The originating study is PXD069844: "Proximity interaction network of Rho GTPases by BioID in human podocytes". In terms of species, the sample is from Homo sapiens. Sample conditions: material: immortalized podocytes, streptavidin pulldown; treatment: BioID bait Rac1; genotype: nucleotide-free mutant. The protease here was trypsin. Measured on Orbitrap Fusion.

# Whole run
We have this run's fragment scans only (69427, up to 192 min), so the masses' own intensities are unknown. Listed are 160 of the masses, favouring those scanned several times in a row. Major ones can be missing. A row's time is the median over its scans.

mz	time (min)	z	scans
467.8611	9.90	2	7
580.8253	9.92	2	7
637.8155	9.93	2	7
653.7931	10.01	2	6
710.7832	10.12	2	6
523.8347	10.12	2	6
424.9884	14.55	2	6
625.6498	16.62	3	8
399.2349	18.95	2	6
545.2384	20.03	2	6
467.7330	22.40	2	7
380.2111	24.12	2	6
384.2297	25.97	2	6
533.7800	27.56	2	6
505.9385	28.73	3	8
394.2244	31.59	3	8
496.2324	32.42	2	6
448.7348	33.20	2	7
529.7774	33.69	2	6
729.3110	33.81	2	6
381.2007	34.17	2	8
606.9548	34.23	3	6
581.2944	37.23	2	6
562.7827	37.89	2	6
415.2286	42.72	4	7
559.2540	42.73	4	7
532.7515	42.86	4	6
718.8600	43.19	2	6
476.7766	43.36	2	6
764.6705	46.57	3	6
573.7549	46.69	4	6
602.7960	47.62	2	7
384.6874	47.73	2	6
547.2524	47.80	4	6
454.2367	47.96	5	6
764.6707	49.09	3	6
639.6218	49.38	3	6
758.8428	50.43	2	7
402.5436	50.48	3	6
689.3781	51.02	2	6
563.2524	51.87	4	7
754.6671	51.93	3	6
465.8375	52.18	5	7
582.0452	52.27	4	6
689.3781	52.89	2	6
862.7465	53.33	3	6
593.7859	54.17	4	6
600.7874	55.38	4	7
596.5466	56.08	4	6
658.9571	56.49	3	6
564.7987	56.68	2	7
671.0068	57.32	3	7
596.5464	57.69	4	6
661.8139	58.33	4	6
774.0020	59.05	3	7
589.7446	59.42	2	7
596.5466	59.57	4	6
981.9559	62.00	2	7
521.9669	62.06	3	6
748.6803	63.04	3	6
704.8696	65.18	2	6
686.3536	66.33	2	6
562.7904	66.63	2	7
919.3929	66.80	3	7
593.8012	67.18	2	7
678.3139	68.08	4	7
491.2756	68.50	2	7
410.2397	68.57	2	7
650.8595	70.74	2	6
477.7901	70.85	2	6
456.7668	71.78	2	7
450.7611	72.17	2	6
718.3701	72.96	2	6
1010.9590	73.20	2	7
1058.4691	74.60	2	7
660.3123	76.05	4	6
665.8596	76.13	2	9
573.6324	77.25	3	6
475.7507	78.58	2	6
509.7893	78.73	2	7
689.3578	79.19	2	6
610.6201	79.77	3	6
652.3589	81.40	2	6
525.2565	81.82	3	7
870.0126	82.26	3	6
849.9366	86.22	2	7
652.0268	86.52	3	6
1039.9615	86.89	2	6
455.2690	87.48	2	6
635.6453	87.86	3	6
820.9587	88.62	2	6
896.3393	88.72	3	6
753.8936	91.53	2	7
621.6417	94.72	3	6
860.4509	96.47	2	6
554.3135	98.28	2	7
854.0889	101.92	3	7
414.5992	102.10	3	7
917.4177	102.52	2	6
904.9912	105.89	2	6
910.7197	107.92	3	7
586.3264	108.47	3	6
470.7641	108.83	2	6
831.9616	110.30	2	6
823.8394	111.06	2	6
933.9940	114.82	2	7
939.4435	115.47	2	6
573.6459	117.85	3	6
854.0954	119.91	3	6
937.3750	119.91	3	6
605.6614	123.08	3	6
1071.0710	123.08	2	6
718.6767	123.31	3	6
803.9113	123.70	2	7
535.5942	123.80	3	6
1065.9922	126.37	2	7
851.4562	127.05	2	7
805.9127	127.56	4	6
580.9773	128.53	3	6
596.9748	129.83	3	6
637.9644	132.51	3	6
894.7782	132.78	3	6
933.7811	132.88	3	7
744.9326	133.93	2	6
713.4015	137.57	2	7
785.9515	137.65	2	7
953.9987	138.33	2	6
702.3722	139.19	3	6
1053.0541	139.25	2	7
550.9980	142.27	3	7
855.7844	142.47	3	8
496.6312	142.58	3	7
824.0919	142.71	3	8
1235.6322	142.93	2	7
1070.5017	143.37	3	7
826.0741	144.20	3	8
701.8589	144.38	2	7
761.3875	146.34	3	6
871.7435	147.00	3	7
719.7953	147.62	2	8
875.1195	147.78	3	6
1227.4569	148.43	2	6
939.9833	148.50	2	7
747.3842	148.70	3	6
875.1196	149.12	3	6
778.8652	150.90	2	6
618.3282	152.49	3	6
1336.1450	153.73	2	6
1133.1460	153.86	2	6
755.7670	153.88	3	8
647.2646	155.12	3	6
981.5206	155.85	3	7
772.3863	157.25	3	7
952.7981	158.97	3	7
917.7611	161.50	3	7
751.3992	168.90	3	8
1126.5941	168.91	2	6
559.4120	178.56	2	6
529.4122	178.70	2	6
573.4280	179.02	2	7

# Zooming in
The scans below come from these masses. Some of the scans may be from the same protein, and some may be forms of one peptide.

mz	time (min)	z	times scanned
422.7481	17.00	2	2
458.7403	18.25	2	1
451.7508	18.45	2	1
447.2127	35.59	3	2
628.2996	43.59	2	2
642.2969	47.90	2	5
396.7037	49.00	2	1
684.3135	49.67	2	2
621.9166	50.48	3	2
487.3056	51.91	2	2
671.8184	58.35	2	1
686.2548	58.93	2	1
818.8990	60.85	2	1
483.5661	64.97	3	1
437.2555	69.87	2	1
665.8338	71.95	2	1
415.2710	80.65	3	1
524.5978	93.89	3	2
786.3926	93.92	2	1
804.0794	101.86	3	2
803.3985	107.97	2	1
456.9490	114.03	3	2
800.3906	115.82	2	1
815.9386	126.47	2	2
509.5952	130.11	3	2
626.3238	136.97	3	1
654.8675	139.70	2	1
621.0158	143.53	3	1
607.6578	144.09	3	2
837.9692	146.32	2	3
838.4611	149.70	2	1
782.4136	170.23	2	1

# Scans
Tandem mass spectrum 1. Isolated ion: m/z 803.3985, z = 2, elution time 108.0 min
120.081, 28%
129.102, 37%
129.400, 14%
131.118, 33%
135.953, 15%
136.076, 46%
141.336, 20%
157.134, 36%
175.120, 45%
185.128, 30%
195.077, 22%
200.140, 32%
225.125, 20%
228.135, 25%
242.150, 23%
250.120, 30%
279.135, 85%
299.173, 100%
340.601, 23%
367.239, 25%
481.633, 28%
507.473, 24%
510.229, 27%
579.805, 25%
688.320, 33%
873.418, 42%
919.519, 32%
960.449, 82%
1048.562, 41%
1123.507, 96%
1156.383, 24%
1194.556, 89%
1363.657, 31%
Shortlist:
  ALNLAYSSIYGS(fo)YR 80%
  something else 20%
Ion assignments:
| m/z | ion |
|---|---|
| 136.08 | immonium Y |
| 157.13 | a2 |
| 175.12 | y1 |
| 185.13 | b2 |
| 200.14 | int LN-CO |
| 228.14 | int LN |
| 299.17 | b3 |
| 510.23 | y4 |
| 873.42 | y7 |
| 960.45 | y8 |
| 1123.51 | y9 |
| 1194.56 | y10 |

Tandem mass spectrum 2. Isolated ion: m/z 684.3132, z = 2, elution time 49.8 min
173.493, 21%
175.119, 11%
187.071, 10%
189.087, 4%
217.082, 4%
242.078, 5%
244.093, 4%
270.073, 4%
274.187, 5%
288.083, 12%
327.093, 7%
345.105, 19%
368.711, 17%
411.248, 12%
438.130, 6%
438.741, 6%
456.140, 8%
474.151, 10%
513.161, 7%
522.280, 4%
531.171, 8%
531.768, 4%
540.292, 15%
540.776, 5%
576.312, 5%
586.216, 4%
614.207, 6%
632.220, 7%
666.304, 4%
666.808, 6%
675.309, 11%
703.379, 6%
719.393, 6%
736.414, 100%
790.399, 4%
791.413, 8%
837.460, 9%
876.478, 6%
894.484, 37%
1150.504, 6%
Shortlist:
  (fo)-SGDGEGTPVEHVR 80%
  S(fo)GDGEGTPVEHVR 5%
  something else 15%
Ion assignments (best match):
| m/z | ion |
|---|---|
| 175.12 | y1 |
| 187.07 | int GE |
| 244.09 | int GEG |
| 270.07 | b3-H2O |
| 274.19 | y2 |
| 288.08 | b3 |
| 327.09 | b4-H2O |
| 345.11 | b4 |
| 368.71 | y6(2+) |
| 411.25 | y3 |
| 438.74 | y8-H2O(2+) |
| 456.14 | b5-H2O |
| 474.15 | b5 |
| 513.16 | b6-H2O |
| 522.28 | y4-H2O |
| 531.17 | b6 |
| 531.77 | y10-H2O(2+) |
| 540.29 | y4 |
| 540.78 | y10(2+) |
| 614.21 | b7-H2O |
| 632.22 | b7 |
| 675.31 | precursor-H2O(2+) |
| 719.39 | y6-NH3 |
| 736.41 | y6 |
| 837.46 | y7 |
| 876.48 | y8-H2O |
| 894.48 | y8 |

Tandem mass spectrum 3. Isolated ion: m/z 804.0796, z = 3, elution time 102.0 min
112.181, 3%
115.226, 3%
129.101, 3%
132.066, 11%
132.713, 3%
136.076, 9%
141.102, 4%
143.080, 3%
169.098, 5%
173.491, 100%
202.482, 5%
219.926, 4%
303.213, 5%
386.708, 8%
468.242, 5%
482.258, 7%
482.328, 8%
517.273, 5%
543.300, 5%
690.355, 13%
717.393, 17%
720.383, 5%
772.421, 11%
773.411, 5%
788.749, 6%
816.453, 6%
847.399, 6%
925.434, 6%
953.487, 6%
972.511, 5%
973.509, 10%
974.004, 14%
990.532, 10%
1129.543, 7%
Shortlist:
  APPPLSFSSSPPSPASSVSLNQGAK 90%
Ion assignments:
| m/z | ion |
|---|---|
| 129.10 | y1-H2O |
| 141.10 | a2 |
| 169.10 | b2 |
| 517.27 | y5 |
| 717.39 | y7 |
| 720.38 | y15(2+) |
| 816.45 | y8 |
| 953.49 | b10-H2O |
| 972.51 | y10-H2O |
| 973.51 | y10-NH3 |
| 990.53 | y10 |

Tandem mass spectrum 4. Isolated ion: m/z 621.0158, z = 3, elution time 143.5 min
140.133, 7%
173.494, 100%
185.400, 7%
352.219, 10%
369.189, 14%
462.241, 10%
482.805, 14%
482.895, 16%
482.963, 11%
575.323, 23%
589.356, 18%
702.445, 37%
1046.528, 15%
Shortlist:
  K(cm)FQILNDEIITILDK 40%
  something else 60%
Ion assignments:
| m/z | ion |
|---|---|
| 462.24 | b3 |
| 575.32 | b4 |
| 589.36 | y5 |
| 702.45 | y6 |
| 1046.53 | b8 |

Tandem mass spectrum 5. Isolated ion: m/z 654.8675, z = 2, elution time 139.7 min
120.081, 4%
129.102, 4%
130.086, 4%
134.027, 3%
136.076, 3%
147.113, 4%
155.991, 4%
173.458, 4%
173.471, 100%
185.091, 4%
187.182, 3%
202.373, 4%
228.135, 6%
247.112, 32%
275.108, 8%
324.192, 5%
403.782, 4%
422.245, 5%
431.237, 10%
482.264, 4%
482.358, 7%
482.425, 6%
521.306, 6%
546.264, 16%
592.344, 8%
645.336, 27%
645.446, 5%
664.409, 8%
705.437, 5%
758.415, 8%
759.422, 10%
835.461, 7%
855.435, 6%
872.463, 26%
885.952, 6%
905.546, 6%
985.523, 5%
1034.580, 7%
Shortlist:
  (pyro)-QVIINLVDQAGR 99%
Ion assignments:
| m/z | ion |
|---|---|
| 324.19 | b3 |
| 431.24 | y4 |
| 546.26 | y5 |
| 645.34 | y6 |
| 664.41 | b6 |
| 758.42 | y7 |
| 855.44 | y8-NH3 |
| 872.46 | y8 |

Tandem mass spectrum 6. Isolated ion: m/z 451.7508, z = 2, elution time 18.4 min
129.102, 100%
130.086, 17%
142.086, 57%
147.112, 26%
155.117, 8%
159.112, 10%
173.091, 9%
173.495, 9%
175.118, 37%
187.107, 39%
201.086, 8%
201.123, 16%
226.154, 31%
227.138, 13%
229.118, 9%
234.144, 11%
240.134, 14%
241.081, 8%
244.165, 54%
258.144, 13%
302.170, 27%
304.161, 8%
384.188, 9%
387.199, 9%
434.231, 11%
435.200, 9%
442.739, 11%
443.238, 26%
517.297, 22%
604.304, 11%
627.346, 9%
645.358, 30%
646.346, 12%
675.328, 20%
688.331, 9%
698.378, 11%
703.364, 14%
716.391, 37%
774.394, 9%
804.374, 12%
Shortlist:
  K(cm)ATGAATPK 75%
  something else 25%
Ion assignments:
| m/z | ion |
|---|---|
| 129.10 | y1-H2O |
| 130.09 | y1-NH3 |
| 147.11 | y1 |
| 159.11 | a1 |
| 226.15 | y2-H2O |
| 227.14 | y2-NH3 |
| 240.13 | b2-H2O |
| 244.17 | y2 |
| 258.14 | b2 |
| 442.74 | precursor-H2O(2+) |
| 443.24 | precursor-NH3(2+) |
| 627.35 | y7-H2O |
| 645.36 | y7 |
| 698.38 | y8-H2O |
| 716.39 | y8 |

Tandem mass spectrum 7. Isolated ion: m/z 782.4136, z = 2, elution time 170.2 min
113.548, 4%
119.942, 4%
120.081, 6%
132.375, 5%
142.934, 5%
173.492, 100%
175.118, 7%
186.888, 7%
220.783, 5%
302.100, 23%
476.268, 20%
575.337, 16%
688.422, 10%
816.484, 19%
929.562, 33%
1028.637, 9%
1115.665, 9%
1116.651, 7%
Shortlist:
  DGEFSVLQLVGMLR 99%
Ion assignments:
| m/z | ion |
|---|---|
| 120.08 | immonium F |
| 175.12 | y1 |
| 302.10 | b3 |
| 476.27 | y4 |
| 575.34 | y5 |
| 688.42 | y6 |
| 816.48 | y7 |
| 929.56 | y8 |
| 1028.64 | y9 |
| 1115.67 | y10 |

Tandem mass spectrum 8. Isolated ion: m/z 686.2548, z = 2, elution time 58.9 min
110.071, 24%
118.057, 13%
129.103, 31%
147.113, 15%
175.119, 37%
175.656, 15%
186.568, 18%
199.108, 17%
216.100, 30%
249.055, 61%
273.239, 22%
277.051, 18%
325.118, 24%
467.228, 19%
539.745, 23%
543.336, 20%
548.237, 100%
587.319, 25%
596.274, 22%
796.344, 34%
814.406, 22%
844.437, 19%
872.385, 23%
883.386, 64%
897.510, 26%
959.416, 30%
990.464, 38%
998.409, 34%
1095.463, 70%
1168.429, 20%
Shortlist:
  DC(cm)PDSAEEYER 99%
Ion assignments:
| m/z | ion |
|---|---|
| 175.12 | y1 |
| 249.06 | a2 |
| 277.05 | b2 |
| 467.23 | y3 |
| 548.24 | y9(2+) |
| 596.27 | y4 |
| 796.34 | y6 |
| 883.39 | y7 |
| 998.41 | y8 |
| 1095.46 | y9 |

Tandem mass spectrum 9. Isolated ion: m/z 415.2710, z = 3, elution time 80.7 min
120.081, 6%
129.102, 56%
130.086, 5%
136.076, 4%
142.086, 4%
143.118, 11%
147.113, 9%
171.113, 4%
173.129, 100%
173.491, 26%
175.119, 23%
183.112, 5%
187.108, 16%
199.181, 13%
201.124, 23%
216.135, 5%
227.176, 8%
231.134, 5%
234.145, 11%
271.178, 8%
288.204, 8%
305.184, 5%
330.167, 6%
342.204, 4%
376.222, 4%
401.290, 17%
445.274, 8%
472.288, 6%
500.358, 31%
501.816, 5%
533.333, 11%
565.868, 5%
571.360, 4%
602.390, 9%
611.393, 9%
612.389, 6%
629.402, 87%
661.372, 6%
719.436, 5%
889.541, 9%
Shortlist:
  IKLGLK(cm)SLVSK 20%
  IKLGIK(cm)SLVSK 20%
  something else 60%
Ion assignments (best match):
| m/z | ion |
|---|---|
| 129.10 | y1-H2O |
| 130.09 | y1-NH3 |
| 147.11 | y1 |
| 216.14 | y2-H2O |
| 234.15 | y2 |
| 445.27 | y8(2+) |
| 501.82 | y9(2+) |
| 533.33 | y5 |
| 565.87 | y10(2+) |
| 719.44 | y6 |
| 889.54 | y8 |

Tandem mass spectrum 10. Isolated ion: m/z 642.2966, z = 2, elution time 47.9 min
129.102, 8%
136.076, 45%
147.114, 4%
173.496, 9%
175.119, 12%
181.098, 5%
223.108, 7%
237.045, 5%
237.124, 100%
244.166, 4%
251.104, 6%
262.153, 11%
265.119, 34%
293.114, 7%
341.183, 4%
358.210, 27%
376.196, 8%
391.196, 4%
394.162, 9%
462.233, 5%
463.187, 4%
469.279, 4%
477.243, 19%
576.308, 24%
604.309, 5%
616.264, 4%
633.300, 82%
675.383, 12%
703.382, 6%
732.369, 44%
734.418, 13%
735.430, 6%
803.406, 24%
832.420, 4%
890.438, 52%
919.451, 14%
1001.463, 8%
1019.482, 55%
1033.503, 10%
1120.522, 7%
Shortlist:
  YSNS(fo)EVVTGSGR 50%
  something else 50%
Ion assignments:
| m/z | ion |
|---|---|
| 136.08 | immonium Y |
| 175.12 | y1 |
| 223.11 | a2 |
| 251.10 | b2 |
| 376.20 | y4 |
| 477.24 | y5 |
| 576.31 | y6 |
| 633.30 | precursor-H2O(2+) |
| 675.38 | y7 |
| 919.45 | y9 |
| 1033.50 | y10 |
| 1120.52 | y11 |

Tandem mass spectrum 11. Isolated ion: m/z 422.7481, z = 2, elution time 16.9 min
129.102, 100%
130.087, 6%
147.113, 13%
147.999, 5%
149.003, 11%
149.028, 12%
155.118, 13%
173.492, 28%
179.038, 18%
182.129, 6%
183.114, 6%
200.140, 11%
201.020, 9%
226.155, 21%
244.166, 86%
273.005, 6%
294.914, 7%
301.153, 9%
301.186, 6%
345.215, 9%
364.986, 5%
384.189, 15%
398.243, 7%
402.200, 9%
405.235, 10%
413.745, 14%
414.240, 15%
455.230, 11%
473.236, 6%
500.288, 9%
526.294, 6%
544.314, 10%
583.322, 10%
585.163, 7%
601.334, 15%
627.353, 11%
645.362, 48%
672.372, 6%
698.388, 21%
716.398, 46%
Shortlist:
  KATGAATPK 99%
Ion assignments:
| m/z | ion |
|---|---|
| 129.10 | y1-H2O |
| 130.09 | y1-NH3 |
| 147.11 | y1 |
| 182.13 | b2-H2O |
| 183.11 | b2-NH3 |
| 200.14 | b2 |
| 226.16 | y2-H2O |
| 244.17 | y2 |
| 301.15 | int ATGA |
| 301.19 | b3 |
| 345.22 | y3 |
| 398.24 | y4-H2O |
| 413.75 | precursor-H2O(2+) |
| 414.24 | precursor-NH3(2+) |
| 500.29 | b6 |
| 544.31 | y6 |
| 583.32 | b7-H2O |
| 601.33 | b7 |
| 627.35 | y7-H2O |
| 645.36 | y7 |
| 698.39 | b8 |
| 716.40 | y8 |

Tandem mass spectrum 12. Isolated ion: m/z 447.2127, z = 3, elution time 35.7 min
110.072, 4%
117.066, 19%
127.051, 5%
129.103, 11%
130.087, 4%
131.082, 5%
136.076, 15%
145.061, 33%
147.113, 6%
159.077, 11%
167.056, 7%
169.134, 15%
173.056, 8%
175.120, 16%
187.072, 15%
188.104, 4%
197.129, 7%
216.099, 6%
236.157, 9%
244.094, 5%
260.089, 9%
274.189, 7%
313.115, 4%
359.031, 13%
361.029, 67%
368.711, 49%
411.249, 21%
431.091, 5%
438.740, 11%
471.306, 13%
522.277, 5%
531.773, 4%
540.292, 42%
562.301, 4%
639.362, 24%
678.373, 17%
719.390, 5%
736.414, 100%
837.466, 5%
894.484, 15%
Shortlist:
  SGDGEGTPVEHVR 99%
Ion assignments:
| m/z | ion |
|---|---|
| 110.07 | immonium H |
| 117.07 | a2 |
| 127.05 | b2-H2O |
| 131.08 | int GT-CO |
| 145.06 | b2 |
| 159.08 | int GT |
| 169.13 | int PV-CO |
| 173.06 | int GD |
| 175.12 | y1 |
| 187.07 | int GE |
| 197.13 | int PV |
| 244.09 | int GEG |
| 260.09 | b3 |
| 274.19 | y2 |
| 368.71 | y6(2+) |
| 411.25 | y3 |
| 438.74 | y8-H2O(2+) |
| 522.28 | y4-H2O |
| 531.77 | y10-H2O(2+) |
| 540.29 | y4 |
| 562.30 | int PVEHV |
| 639.36 | y5 |
| 719.39 | y6-NH3 |
| 736.41 | y6 |
| 837.47 | y7 |
| 894.48 | y8 |

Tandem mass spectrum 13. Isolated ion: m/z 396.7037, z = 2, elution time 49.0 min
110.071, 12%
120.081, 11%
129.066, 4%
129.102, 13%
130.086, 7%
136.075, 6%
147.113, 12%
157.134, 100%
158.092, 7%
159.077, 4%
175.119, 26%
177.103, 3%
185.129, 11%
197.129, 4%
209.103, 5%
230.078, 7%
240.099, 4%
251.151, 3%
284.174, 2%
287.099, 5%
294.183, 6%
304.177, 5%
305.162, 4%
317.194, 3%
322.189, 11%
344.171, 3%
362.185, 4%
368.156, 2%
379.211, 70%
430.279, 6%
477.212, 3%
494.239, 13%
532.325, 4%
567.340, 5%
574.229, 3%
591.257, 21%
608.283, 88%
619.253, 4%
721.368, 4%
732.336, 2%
Shortlist:
  AINDGFR 99%
Ion assignments:
| m/z | ion |
|---|---|
| 120.08 | immonium F |
| 157.13 | a2 |
| 158.09 | y1-NH3 |
| 175.12 | y1 |
| 185.13 | b2 |
| 230.08 | int ND |
| 287.10 | int NDG |
| 304.18 | y2-H2O |
| 305.16 | y2-NH3 |
| 322.19 | y2 |
| 362.19 | y3-NH3 |
| 379.21 | y3 |
| 477.21 | y4-NH3 |
| 494.24 | y4 |
| 591.26 | y5-NH3 |
| 608.28 | y5 |
| 721.37 | y6 |

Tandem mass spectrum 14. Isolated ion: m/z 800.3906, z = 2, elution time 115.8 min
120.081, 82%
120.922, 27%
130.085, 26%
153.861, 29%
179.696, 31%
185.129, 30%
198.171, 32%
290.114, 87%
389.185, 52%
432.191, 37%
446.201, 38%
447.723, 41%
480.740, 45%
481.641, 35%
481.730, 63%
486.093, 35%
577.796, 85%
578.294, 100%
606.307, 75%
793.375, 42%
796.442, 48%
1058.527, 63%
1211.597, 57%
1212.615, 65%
Shortlist:
  (fo)-NFVGPPHFQVIC(cm)R 35%
  something else 65%
Ion assignments:
| m/z | ion |
|---|---|
| 120.08 | immonium F |
| 290.11 | b2 |
| 389.19 | b3 |
| 432.19 | y3-NH3 |
| 446.20 | b4 |
| 480.74 | y7(2+) |
| 577.80 | y9(2+) |
| 578.29 | y9(2+)+i |
| 606.31 | y10(2+) |
| 1211.60 | y10 |

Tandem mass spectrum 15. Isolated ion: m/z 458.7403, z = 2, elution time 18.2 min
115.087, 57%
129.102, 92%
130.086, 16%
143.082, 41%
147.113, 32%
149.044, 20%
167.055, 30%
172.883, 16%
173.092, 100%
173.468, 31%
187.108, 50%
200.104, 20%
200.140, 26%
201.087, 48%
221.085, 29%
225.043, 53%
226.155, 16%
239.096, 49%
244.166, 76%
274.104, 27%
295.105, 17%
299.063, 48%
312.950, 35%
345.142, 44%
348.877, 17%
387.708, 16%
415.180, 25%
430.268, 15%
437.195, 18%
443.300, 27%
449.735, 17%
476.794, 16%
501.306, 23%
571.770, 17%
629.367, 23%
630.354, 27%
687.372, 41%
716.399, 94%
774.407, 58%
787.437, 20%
Shortlist:
  AASGEAK(cm)PK 75%
  something else 25%
Ion assignments:
| m/z | ion |
|---|---|
| 115.09 | a2 |
| 129.10 | y1-H2O |
| 130.09 | y1-NH3 |
| 143.08 | b2 |
| 147.11 | y1 |
| 226.16 | y2-H2O |
| 244.17 | y2 |
| 274.10 | int SGE |
| 345.14 | int ASGE |
| 387.71 | y7(2+) |
| 430.27 | y3 |
| 449.74 | precursor-H2O(2+) |
| 501.31 | y4 |
| 630.35 | y5 |
| 687.37 | y6 |
| 774.41 | y7 |

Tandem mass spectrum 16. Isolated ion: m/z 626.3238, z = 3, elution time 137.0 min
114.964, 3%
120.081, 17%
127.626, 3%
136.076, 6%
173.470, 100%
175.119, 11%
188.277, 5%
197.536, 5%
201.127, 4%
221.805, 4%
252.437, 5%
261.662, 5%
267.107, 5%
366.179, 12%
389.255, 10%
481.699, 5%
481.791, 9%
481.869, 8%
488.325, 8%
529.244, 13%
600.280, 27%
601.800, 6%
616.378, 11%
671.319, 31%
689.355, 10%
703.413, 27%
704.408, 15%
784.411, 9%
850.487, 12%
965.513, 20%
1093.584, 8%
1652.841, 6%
Shortlist:
  (fo)-HTVYAALQDFSQVTLR 85%
  something else 15%
Ion assignments:
| m/z | ion |
|---|---|
| 120.08 | immonium F |
| 136.08 | immonium Y |
| 175.12 | y1 |
| 201.13 | int TV |
| 267.11 | b2 |
| 366.18 | b3 |
| 389.26 | y3 |
| 488.33 | y4 |
| 529.24 | b4 |
| 600.28 | b5 |
| 616.38 | y5 |
| 671.32 | b6 |
| 703.41 | y6 |
| 784.41 | b7 |
| 850.49 | y7 |
| 965.51 | y8 |
| 1093.58 | y9 |

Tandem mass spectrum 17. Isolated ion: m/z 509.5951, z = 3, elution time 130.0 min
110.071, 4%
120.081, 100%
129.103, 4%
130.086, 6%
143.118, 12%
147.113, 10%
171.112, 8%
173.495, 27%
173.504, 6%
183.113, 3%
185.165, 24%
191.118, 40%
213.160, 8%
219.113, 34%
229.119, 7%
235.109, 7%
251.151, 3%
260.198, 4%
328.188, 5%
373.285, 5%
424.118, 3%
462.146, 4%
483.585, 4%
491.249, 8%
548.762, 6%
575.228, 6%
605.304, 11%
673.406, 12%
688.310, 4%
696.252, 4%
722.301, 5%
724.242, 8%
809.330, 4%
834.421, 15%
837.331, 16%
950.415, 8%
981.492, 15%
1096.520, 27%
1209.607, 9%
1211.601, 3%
Shortlist:
  FAVLDFC(cm)YHLLK 99%
Ion assignments:
| m/z | ion |
|---|---|
| 110.07 | immonium H |
| 120.08 | immonium F |
| 129.10 | y1-H2O |
| 130.09 | y1-NH3 |
| 143.12 | int AV-CO |
| 147.11 | y1 |
| 171.11 | int AV |
| 185.17 | int VL-CO |
| 191.12 | a2 |
| 213.16 | int VL |
| 219.11 | b2 |
| 229.12 | int LD |
| 251.15 | int HL |
| 260.20 | y2 |
| 328.19 | int VLD |
| 373.29 | y3 |
| 424.12 | int DFC(cm) |
| 462.15 | int C(cm)YH |
| 491.25 | y7(2+) |
| 548.76 | y8(2+) |
| 575.23 | int C(cm)YHL |
| 605.30 | y9(2+) |
| 673.41 | y5 |
| 834.42 | y6 |
| 981.49 | y7 |
| 1096.52 | y8 |
| 1209.61 | y9 |

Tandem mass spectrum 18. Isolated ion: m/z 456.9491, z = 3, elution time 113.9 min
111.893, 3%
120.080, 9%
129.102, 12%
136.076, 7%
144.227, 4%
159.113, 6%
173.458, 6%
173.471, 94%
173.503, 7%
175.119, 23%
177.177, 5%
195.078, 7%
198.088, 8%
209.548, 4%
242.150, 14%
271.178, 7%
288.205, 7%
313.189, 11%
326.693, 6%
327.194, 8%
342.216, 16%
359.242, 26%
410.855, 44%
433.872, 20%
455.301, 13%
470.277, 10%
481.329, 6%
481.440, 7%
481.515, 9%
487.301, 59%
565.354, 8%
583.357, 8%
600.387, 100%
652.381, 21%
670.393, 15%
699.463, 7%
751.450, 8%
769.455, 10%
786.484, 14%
Shortlist:
  KNVIQSVLQAIR 99%
Ion assignments:
| m/z | ion |
|---|---|
| 175.12 | y1 |
| 242.15 | int IQ |
| 271.18 | y2-NH3 |
| 288.21 | y2 |
| 313.19 | int LQA |
| 326.69 | b6-H2O(2+) |
| 342.22 | b3 |
| 359.24 | y3 |
| 455.30 | b4 |
| 470.28 | y4-NH3 |
| 487.30 | y4 |
| 565.35 | b5-H2O |
| 583.36 | b5 |
| 600.39 | y5 |
| 652.38 | b6-H2O |
| 670.39 | b6 |
| 699.46 | y6 |
| 751.45 | b7-H2O |
| 769.46 | b7 |
| 786.48 | y7 |

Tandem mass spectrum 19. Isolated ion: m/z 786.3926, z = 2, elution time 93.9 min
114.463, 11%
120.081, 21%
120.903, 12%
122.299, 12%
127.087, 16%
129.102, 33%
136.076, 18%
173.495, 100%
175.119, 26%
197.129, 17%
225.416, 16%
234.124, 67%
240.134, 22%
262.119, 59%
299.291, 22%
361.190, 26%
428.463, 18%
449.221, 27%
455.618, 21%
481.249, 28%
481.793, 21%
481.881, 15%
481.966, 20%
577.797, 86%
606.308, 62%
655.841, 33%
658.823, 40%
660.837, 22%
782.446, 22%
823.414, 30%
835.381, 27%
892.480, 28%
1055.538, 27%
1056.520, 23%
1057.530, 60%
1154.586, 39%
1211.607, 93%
Shortlist:
  NFVGPPHFQVIC(cm)R 99%
Ion assignments:
| m/z | ion |
|---|---|
| 120.08 | immonium F |
| 175.12 | y1 |
| 234.12 | a2 |
| 262.12 | b2 |
| 361.19 | b3 |
| 449.22 | y3 |
| 577.80 | y9(2+) |
| 606.31 | y10(2+) |
| 655.84 | y11(2+) |
| 823.41 | y6 |
| 1057.53 | y8 |
| 1154.59 | y9 |
| 1211.61 | y10 |

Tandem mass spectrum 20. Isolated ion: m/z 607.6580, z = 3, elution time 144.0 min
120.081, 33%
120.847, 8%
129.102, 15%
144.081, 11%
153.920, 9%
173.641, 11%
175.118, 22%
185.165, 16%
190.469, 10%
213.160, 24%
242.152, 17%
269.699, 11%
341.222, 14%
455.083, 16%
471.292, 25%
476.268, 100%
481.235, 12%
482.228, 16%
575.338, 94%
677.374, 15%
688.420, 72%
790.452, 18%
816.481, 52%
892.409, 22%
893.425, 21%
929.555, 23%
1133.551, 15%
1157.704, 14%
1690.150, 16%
Relative to scan 7, the neutral mass is about 257.14 Da heavier. The peaks in common include scan 7's y1, y4, y5, y6, y7 and y8.
Shortlist:
  EKDGEFSVLQLVGMLR 90%
Ion assignments:
| m/z | ion |
|---|---|
| 120.08 | immonium F |
| 175.12 | y1 |
| 185.17 | int VL-CO |
| 213.16 | int VL |
| 242.15 | int LQ |
| 341.22 | int VLQ |
| 476.27 | y4 |
| 575.34 | y5 |
| 688.42 | y6 |
| 816.48 | y7 |
| 892.41 | b8 |
| 929.56 | y8 |
| 1133.55 | b10 |

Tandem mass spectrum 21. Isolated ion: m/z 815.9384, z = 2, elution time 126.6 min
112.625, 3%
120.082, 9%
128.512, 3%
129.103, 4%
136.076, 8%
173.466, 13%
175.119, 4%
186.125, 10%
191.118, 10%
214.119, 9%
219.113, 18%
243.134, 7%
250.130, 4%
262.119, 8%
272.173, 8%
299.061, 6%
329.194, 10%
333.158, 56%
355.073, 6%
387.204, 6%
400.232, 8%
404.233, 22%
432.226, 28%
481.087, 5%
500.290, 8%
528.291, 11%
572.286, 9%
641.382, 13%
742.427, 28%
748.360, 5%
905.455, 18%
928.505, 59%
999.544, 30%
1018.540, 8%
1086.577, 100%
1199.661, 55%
Shortlist:
  AFNVISAWTLQAGPR 99%
Ion assignments:
| m/z | ion |
|---|---|
| 120.08 | immonium F |
| 175.12 | y1 |
| 186.13 | int NV-CO |
| 191.12 | a2 |
| 214.12 | int NV |
| 219.11 | b2 |
| 262.12 | int FN |
| 272.17 | y2 |
| 329.19 | y3 |
| 333.16 | b3 |
| 400.23 | y4 |
| 404.23 | a4 |
| 432.23 | b4 |
| 528.29 | y5 |
| 641.38 | y6 |
| 742.43 | y7 |
| 928.51 | y8 |
| 999.54 | y9 |
| 1086.58 | y10 |
| 1199.66 | y11 |

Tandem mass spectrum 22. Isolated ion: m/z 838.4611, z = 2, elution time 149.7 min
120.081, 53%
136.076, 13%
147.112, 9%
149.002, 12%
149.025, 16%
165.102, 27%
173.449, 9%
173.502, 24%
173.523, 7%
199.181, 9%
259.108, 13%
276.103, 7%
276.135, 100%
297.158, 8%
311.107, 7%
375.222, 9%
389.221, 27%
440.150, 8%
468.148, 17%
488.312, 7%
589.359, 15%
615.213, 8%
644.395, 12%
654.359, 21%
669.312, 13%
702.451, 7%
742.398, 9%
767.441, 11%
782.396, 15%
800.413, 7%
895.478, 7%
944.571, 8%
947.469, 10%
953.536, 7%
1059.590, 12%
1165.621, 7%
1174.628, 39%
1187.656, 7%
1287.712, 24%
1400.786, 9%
Shortlist:
  FQILN(deam)DEIITILDK 99%
Ion assignments:
| m/z | ion |
|---|---|
| 120.08 | immonium F |
| 147.11 | y1 |
| 259.11 | b2-NH3 |
| 276.14 | b2 |
| 375.22 | y3 |
| 389.22 | b3 |
| 488.31 | y4 |
| 589.36 | y5 |
| 702.45 | y6 |
| 944.57 | y8 |
| 1059.59 | y9 |
| 1174.63 | y10 |
| 1287.71 | y11 |
| 1400.79 | y12 |

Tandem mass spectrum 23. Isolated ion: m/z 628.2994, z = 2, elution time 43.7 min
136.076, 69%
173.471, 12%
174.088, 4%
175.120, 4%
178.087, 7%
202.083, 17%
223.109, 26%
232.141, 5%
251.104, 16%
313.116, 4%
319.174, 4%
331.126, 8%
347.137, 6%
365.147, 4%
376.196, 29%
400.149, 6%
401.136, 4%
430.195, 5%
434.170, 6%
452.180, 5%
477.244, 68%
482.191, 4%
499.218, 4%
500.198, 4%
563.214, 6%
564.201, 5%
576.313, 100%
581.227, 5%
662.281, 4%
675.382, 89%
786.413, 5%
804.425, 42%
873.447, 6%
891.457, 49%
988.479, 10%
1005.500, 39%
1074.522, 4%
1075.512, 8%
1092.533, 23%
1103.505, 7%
Shortlist:
  YSNSEVVTGSGR 99%
Ion assignments:
| m/z | ion |
|---|---|
| 136.08 | immonium Y |
| 174.09 | int SN-CO |
| 175.12 | y1 |
| 202.08 | int SN |
| 223.11 | a2 |
| 232.14 | y2 |
| 251.10 | b2 |
| 313.12 | int NSE-H2O |
| 319.17 | y3 |
| 331.13 | int NSE |
| 347.14 | b3-H2O |
| 365.15 | b3 |
| 376.20 | y4 |
| 430.20 | int NSEV |
| 434.17 | b4-H2O |
| 452.18 | b4 |
| 477.24 | y5 |
| 563.21 | b5-H2O |
| 564.20 | b5-NH3 |
| 576.31 | y6 |
| 581.23 | b5 |
| 662.28 | b6-H2O |
| 675.38 | y7 |
| 786.41 | y8-H2O |
| 804.43 | y8 |
| 873.45 | y9-H2O |
| 891.46 | y9 |
| 988.48 | y10-NH3 |
| 1005.50 | y10 |
| 1074.52 | y11-H2O |
| 1075.51 | y11-NH3 |
| 1092.53 | y11 |

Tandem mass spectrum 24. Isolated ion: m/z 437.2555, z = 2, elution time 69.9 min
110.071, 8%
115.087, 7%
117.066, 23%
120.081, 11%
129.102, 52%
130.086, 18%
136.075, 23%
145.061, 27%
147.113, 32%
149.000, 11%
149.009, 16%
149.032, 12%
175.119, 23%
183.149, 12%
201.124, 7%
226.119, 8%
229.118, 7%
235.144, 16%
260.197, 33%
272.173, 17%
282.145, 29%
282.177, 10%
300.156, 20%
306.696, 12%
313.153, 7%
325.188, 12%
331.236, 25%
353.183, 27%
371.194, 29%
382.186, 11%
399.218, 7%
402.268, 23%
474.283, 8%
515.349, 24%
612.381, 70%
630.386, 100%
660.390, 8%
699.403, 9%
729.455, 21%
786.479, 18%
Shortlist:
  SGVS(fo)LAALK 90%
Ion assignments:
| m/z | ion |
|---|---|
| 117.07 | a2 |
| 129.10 | y1-H2O |
| 130.09 | y1-NH3 |
| 145.06 | b2 |
| 147.11 | y1 |
| 201.12 | int S(fo)L-CO |
| 226.12 | b3-H2O |
| 229.12 | int S(fo)L |
| 260.20 | y2 |
| 282.15 | int S(fo)LA-H2O |
| 300.16 | int S(fo)LA |
| 331.24 | y3 |
| 371.19 | int S(fo)LAA |
| 402.27 | y4 |
| 515.35 | y5 |
| 612.38 | y6-H2O |
| 630.39 | y6 |
| 729.46 | y7 |
| 786.48 | y8 |

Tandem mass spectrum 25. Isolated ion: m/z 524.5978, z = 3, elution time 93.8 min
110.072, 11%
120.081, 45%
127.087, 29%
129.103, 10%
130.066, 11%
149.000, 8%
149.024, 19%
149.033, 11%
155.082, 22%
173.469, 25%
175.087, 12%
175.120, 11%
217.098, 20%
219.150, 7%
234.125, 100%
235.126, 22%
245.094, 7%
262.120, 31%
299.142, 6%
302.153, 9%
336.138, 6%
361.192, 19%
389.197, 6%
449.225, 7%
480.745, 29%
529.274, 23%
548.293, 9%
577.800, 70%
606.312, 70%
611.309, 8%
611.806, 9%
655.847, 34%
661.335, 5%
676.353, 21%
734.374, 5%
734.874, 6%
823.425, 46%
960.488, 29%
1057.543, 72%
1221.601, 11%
The same neutral mass as scan 19, at another charge and at about the same time. The peaks in common include scan 19's b3, y1, y3, y6, y8, y9(2+), y10(2+) and y11(2+).
Shortlist:
  NFVGPPHFQVIC(cm)R 99%
Ion assignments:
| m/z | ion |
|---|---|
| 110.07 | immonium H |
| 120.08 | immonium F |
| 127.09 | int GP-CO |
| 155.08 | int GP |
| 175.12 | y1 |
| 234.13 | a2 |
| 235.13 | a2+i |
| 245.09 | b2-NH3 |
| 262.12 | b2 |
| 336.14 | y2 |
| 361.19 | b3 |
| 389.20 | int GPPH |
| 449.23 | y3 |
| 480.75 | y7(2+) |
| 529.27 | y8(2+) |
| 548.29 | y4 |
| 577.80 | y9(2+) |
| 606.31 | y10(2+) |
| 655.85 | y11(2+) |
| 676.35 | y5 |
| 823.43 | y6 |
| 960.49 | y7 |
| 1057.54 | y8 |

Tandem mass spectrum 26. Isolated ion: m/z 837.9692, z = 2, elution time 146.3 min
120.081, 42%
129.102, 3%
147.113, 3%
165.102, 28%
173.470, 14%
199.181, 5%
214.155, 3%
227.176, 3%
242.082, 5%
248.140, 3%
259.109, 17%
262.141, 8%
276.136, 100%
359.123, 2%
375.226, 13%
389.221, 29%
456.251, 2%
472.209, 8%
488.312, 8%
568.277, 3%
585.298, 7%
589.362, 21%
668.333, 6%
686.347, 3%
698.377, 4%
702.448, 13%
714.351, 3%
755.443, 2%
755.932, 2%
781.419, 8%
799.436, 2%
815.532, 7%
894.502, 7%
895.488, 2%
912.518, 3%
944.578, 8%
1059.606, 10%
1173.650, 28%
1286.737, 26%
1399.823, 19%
Against scan 22, this peptide measures about 0.98 Da lighter. Recurring here: scan 22's b3, y1, y3, y4, y5, y6, y8 and y9. Shifted by that mass: scan 22's y10 to 1173.65, y11 to 1286.74, y12 to 1399.82.
Shortlist:
  FQILNDEIITILDK 99%
Ion assignments:
| m/z | ion |
|---|---|
| 120.08 | immonium F |
| 129.10 | y1-H2O |
| 147.11 | y1 |
| 199.18 | int IL-CO |
| 227.18 | int IL |
| 248.14 | a2 |
| 259.11 | b2-NH3 |
| 262.14 | y2 |
| 276.14 | b2 |
| 359.12 | int NDE |
| 375.23 | y3 |
| 389.22 | b3 |
| 456.25 | int ILND |
| 472.21 | int LNDE |
| 488.31 | y4 |
| 589.36 | y5 |
| 702.45 | y6 |
| 714.35 | b6-NH3 |
| 755.44 | y13-H2O(2+) |
| 755.93 | y13-NH3(2+) |
| 815.53 | y7 |
| 944.58 | y8 |
| 1059.61 | y9 |
| 1173.65 | y10 |
| 1286.74 | y11 |
| 1399.82 | y12 |

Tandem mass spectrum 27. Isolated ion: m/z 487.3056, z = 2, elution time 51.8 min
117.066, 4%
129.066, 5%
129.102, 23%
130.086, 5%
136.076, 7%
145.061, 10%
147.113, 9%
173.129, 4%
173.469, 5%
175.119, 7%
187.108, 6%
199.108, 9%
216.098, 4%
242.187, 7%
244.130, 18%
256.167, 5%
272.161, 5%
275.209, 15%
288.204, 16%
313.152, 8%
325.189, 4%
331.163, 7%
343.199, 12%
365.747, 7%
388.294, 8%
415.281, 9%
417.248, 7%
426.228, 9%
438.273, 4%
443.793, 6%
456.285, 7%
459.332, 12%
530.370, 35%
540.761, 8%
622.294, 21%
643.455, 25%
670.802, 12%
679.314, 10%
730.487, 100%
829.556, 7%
Against scan 24, the neutral mass is about 100.10 Da heavier. The peaks in common include that scan's b2 and y1. Moved by the same mass: that scan's y6 to 730.49 (y7 here), y7 to 829.56 (y8 here).
Shortlist:
  SGVSLAALKK 99%
Ion assignments:
| m/z | ion |
|---|---|
| 117.07 | a2 |
| 129.10 | y1-H2O |
| 130.09 | y1-NH3 |
| 145.06 | b2 |
| 147.11 | y1 |
| 187.11 | int VS |
| 242.19 | int LK |
| 244.13 | b3 |
| 256.17 | int LAA |
| 272.16 | int SLA |
| 275.21 | y2 |
| 313.15 | b4-H2O |
| 331.16 | b4 |
| 343.20 | int SLAA |
| 365.75 | y7(2+) |
| 388.29 | y3 |
| 415.28 | y8(2+) |
| 443.79 | y9(2+) |
| 459.33 | y4 |
| 530.37 | y5 |
| 643.46 | y6 |
| 730.49 | y7 |
| 829.56 | y8 |

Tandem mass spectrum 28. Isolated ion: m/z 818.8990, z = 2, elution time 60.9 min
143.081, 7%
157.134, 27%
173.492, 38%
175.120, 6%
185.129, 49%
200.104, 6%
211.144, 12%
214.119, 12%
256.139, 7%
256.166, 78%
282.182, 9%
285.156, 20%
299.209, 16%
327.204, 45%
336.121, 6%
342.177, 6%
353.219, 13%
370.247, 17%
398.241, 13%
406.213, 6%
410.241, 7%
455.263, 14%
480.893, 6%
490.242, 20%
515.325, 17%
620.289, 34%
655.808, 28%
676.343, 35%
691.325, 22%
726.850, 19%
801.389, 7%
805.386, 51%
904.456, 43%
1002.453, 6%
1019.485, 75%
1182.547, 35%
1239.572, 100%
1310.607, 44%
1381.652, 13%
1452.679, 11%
Shortlist:
  ALAAAGYDVEK(cm)NNSR 75%
  something else 25%
Ion assignments:
| m/z | ion |
|---|---|
| 143.08 | int AA |
| 157.13 | a2 |
| 175.12 | y1 |
| 185.13 | b2 |
| 200.10 | int AAG |
| 214.12 | int AAA |
| 256.17 | b3 |
| 299.21 | a4 |
| 327.20 | b4 |
| 336.12 | int GYD |
| 370.25 | a5 |
| 398.24 | b5 |
| 455.26 | b6 |
| 490.24 | y4 |
| 620.29 | y10(2+) |
| 655.81 | y11(2+) |
| 676.34 | y5 |
| 691.33 | y12(2+) |
| 726.85 | y13(2+) |
| 805.39 | y6 |
| 904.46 | y7 |
| 1002.45 | y8-NH3 |
| 1019.49 | y8 |
| 1182.55 | y9 |
| 1239.57 | y10 |
| 1310.61 | y11 |
| 1381.65 | y12 |
| 1452.68 | y13 |

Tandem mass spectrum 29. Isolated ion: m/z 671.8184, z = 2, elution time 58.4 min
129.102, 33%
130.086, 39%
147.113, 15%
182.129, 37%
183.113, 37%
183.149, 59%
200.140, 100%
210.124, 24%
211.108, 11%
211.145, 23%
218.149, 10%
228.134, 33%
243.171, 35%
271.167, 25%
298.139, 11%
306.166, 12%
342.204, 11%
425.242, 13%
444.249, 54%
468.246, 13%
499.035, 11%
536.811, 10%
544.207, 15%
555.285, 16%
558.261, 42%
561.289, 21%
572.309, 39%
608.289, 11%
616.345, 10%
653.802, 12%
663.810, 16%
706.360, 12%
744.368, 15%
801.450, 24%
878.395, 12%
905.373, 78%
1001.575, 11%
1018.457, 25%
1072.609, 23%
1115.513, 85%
Shortlist:
  QVPIC(cm)GDQPEAK 99%
Ion assignments:
| m/z | ion |
|---|---|
| 129.10 | y1-H2O |
| 130.09 | y1-NH3 |
| 147.11 | y1 |
| 183.15 | int PI-CO |
| 200.14 | a2 |
| 210.12 | b2-H2O |
| 211.11 | b2-NH3 |
| 211.15 | int PI |
| 218.15 | y2 |
| 228.13 | b2 |
| 298.14 | int PEA |
| 444.25 | y4 |
| 544.21 | int PIC(cm)GD |
| 555.29 | y5-NH3 |
| 558.26 | y10(2+) |
| 572.31 | y5 |
| 905.37 | y8 |
| 1018.46 | y9 |
| 1115.51 | y10 |

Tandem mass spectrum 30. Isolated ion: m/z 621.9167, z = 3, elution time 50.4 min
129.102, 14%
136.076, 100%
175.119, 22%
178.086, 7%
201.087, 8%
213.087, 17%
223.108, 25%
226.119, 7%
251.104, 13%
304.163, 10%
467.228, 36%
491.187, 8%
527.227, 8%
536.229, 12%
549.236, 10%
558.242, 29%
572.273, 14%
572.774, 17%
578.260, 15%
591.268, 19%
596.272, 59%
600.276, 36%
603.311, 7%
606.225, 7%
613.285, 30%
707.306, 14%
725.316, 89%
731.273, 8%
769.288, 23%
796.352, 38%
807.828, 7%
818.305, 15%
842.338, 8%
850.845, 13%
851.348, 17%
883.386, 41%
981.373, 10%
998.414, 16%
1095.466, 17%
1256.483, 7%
Relative to scan 8, this peptide measures about 492.23 Da heavier. Shared peaks include scan 8's y1, y3, y4, y6, y7, y8 and y9. Shifted by that mass: that scan's b2 to 769.29 (b6 here).
Shortlist:
  YSNKDC(cm)PDSAEEYER 99%
Ion assignments:
| m/z | ion |
|---|---|
| 136.08 | immonium Y |
| 175.12 | y1 |
| 201.09 | int AE |
| 213.09 | int PD |
| 223.11 | a2 |
| 251.10 | b2 |
| 304.16 | y2 |
| 467.23 | y3 |
| 491.19 | b8(2+) |
| 578.26 | y4-H2O |
| 596.27 | y4 |
| 707.31 | y5-H2O |
| 725.32 | y5 |
| 769.29 | b6 |
| 796.35 | y6 |
| 842.34 | y14-NH3(2+) |
| 850.85 | y14(2+) |
| 851.35 | y14(2+)+i |
| 883.39 | y7 |
| 981.37 | b8 |
| 998.41 | y8 |
| 1095.47 | y9 |
| 1256.48 | y10 |

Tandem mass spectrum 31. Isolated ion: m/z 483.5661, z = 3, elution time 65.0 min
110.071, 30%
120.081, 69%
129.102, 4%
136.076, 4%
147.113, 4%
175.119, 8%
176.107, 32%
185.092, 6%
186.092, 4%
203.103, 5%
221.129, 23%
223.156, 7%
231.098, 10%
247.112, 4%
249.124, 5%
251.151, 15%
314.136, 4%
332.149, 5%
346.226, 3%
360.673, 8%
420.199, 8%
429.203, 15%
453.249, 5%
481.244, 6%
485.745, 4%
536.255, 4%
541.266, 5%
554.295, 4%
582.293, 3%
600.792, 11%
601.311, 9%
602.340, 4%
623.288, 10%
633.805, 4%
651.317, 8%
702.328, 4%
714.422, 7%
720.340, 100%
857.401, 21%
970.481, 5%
Shortlist:
  FTTEIHPSC(cm)VTR 99%
Ion assignments:
| m/z | ion |
|---|---|
| 110.07 | immonium H |
| 120.08 | immonium F |
| 175.12 | y1 |
| 185.09 | int PS |
| 203.10 | int TT |
| 221.13 | a2 |
| 223.16 | int IH-CO |
| 231.10 | int TE |
| 249.12 | b2 |
| 251.15 | int IH |
| 314.14 | int TTE-H2O |
| 332.15 | int TTE |
| 360.67 | y6(2+) |
| 420.20 | y7-H2O(2+) |
| 429.20 | y7(2+) |
| 481.24 | int TEIH |
| 485.75 | y8(2+) |
| 536.26 | y4 |
| 541.27 | y9-H2O(2+) |
| 600.79 | y10(2+) |
| 623.29 | y5 |
| 651.32 | y11(2+) |
| 702.33 | y6-H2O |
| 720.34 | y6 |
| 857.40 | y7 |
| 970.48 | y8 |

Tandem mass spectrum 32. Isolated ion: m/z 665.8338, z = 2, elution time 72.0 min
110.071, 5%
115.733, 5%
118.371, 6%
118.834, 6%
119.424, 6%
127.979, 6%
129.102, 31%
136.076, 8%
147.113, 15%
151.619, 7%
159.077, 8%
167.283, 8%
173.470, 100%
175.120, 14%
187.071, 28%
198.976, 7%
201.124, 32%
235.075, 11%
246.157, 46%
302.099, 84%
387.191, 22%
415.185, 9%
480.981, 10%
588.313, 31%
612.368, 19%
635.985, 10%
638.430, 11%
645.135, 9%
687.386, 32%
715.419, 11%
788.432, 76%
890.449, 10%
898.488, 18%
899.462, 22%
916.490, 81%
Shortlist:
  GEDIQTVNIDAR 99%
Ion assignments:
| m/z | ion |
|---|---|
| 159.08 | a2 |
| 175.12 | y1 |
| 187.07 | b2 |
| 201.12 | int TV |
| 246.16 | y2 |
| 302.10 | b3 |
| 387.19 | a4 |
| 415.19 | b4 |
| 588.31 | y5 |
| 687.39 | y6 |
| 788.43 | y7 |
| 898.49 | y8-H2O |
| 899.46 | y8-NH3 |
| 916.49 | y8 |

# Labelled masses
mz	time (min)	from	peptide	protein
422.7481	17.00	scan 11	KATGAATPK	H1-4
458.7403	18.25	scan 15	AASGEAK(cm)PK (uncertain)	H1-4 (or a close relative), if the peptide is right
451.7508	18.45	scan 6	K(cm)ATGAATPK (uncertain)	H1-4, if the peptide is right
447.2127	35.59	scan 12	SGDGEGTPVEHVR	CYFIP1
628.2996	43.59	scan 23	YSNSEVVTGSGR	CYFIP1
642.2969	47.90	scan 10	YSNS(fo)EVVTGSGR (only a guess)	CYFIP1, if the peptide is right
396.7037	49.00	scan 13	AINDGFR	EPHA2
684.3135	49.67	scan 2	(fo)-SGDGEGTPVEHVR (site uncertain)	CYFIP1
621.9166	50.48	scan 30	YSNKDC(cm)PDSAEEYER	CYFIP1
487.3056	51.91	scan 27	SGVSLAALKK	H1-4 (or a close relative)
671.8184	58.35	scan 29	QVPIC(cm)GDQPEAK	STEAP3
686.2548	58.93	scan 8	DC(cm)PDSAEEYER	CYFIP1
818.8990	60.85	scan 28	ALAAAGYDVEK(cm)NNSR (uncertain)	H1-4 (or a close relative), if the peptide is right
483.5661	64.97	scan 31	FTTEIHPSC(cm)VTR	EPHA2
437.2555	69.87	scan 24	SGVS(fo)LAALK	H1-4 (or a close relative)
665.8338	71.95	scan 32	GEDIQTVNIDAR	KIAA1217
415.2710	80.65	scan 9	IKLGLK(cm)SLVSK (only a guess)	H1-4 (or a close relative), if the peptide is right
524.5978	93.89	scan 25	NFVGPPHFQVIC(cm)R	CYFIP1
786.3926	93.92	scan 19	NFVGPPHFQVIC(cm)R	CYFIP1
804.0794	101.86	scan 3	APPPLSFSSSPPSPASSVSLNQGAK	KIAA1217
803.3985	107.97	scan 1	ALNLAYSSIYGS(fo)YR (uncertain)	CYFIP1, if the peptide is right
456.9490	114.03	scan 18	KNVIQSVLQAIR	CYFIP1
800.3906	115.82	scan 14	(fo)-NFVGPPHFQVIC(cm)R (only a guess)	CYFIP1, if the peptide is right
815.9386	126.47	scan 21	AFNVISAWTLQAGPR	STEAP3
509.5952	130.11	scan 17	FAVLDFC(cm)YHLLK	CYFIP1
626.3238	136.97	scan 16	(fo)-HTVYAALQDFSQVTLR	CYFIP1
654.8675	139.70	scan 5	(pyro)-QVIINLVDQAGR	INPP5F
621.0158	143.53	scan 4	K(cm)FQILNDEIITILDK (only a guess)	CYFIP1, if the peptide is right
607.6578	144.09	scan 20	EKDGEFSVLQLVGMLR	EPHA2
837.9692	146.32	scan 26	FQILNDEIITILDK	CYFIP1
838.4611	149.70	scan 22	FQILN(deam)DEIITILDK	CYFIP1
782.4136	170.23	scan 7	DGEFSVLQLVGMLR	EPHA2

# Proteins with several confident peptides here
- Scans 2, 8, 12, 16, 17, 18, 19, 22, 23, 25, 26 and 30: 9 peptides of Cytoplasmic FMR1-interacting protein 1 (CYFIP1, Q7L576). These scans cover residues 366-377, 423-437, 478-493, 504-515, 907-919, 1174-1185, 1211-1224 and 1228-1240 of its 1253 residues. Scans 1, 4, 10 and 14 may belong here too.
- Scans 3 and 32: 2 peptides of Sickle tail protein homolog (KIAA1217, Q5T5P2). These scans cover residues 1408-1419 and 1887-1911 of its 1943 residues.
- Scans 7, 13, 20 and 31: 4 peptides of Ephrin type-A receptor 2 (EPHA2, P29317). These scans cover residues 604-615, 706-721 and 829-835 of its 976 residues.
- Scans 11, 24 and 27: 3 peptides of Histone H1.4 (H1-4, P10412). These scans cover residues 55-64 and 140-148 of its 219 residues. 2 of the peptides could also come from a close relative. Scans 6, 9, 15 and 28 may belong here too.
- Scans 21 and 29: 2 peptides of Metalloreductase STEAP3 (STEAP3, Q658P3). These scans cover residues 145-159 and 164-175 of its 488 residues.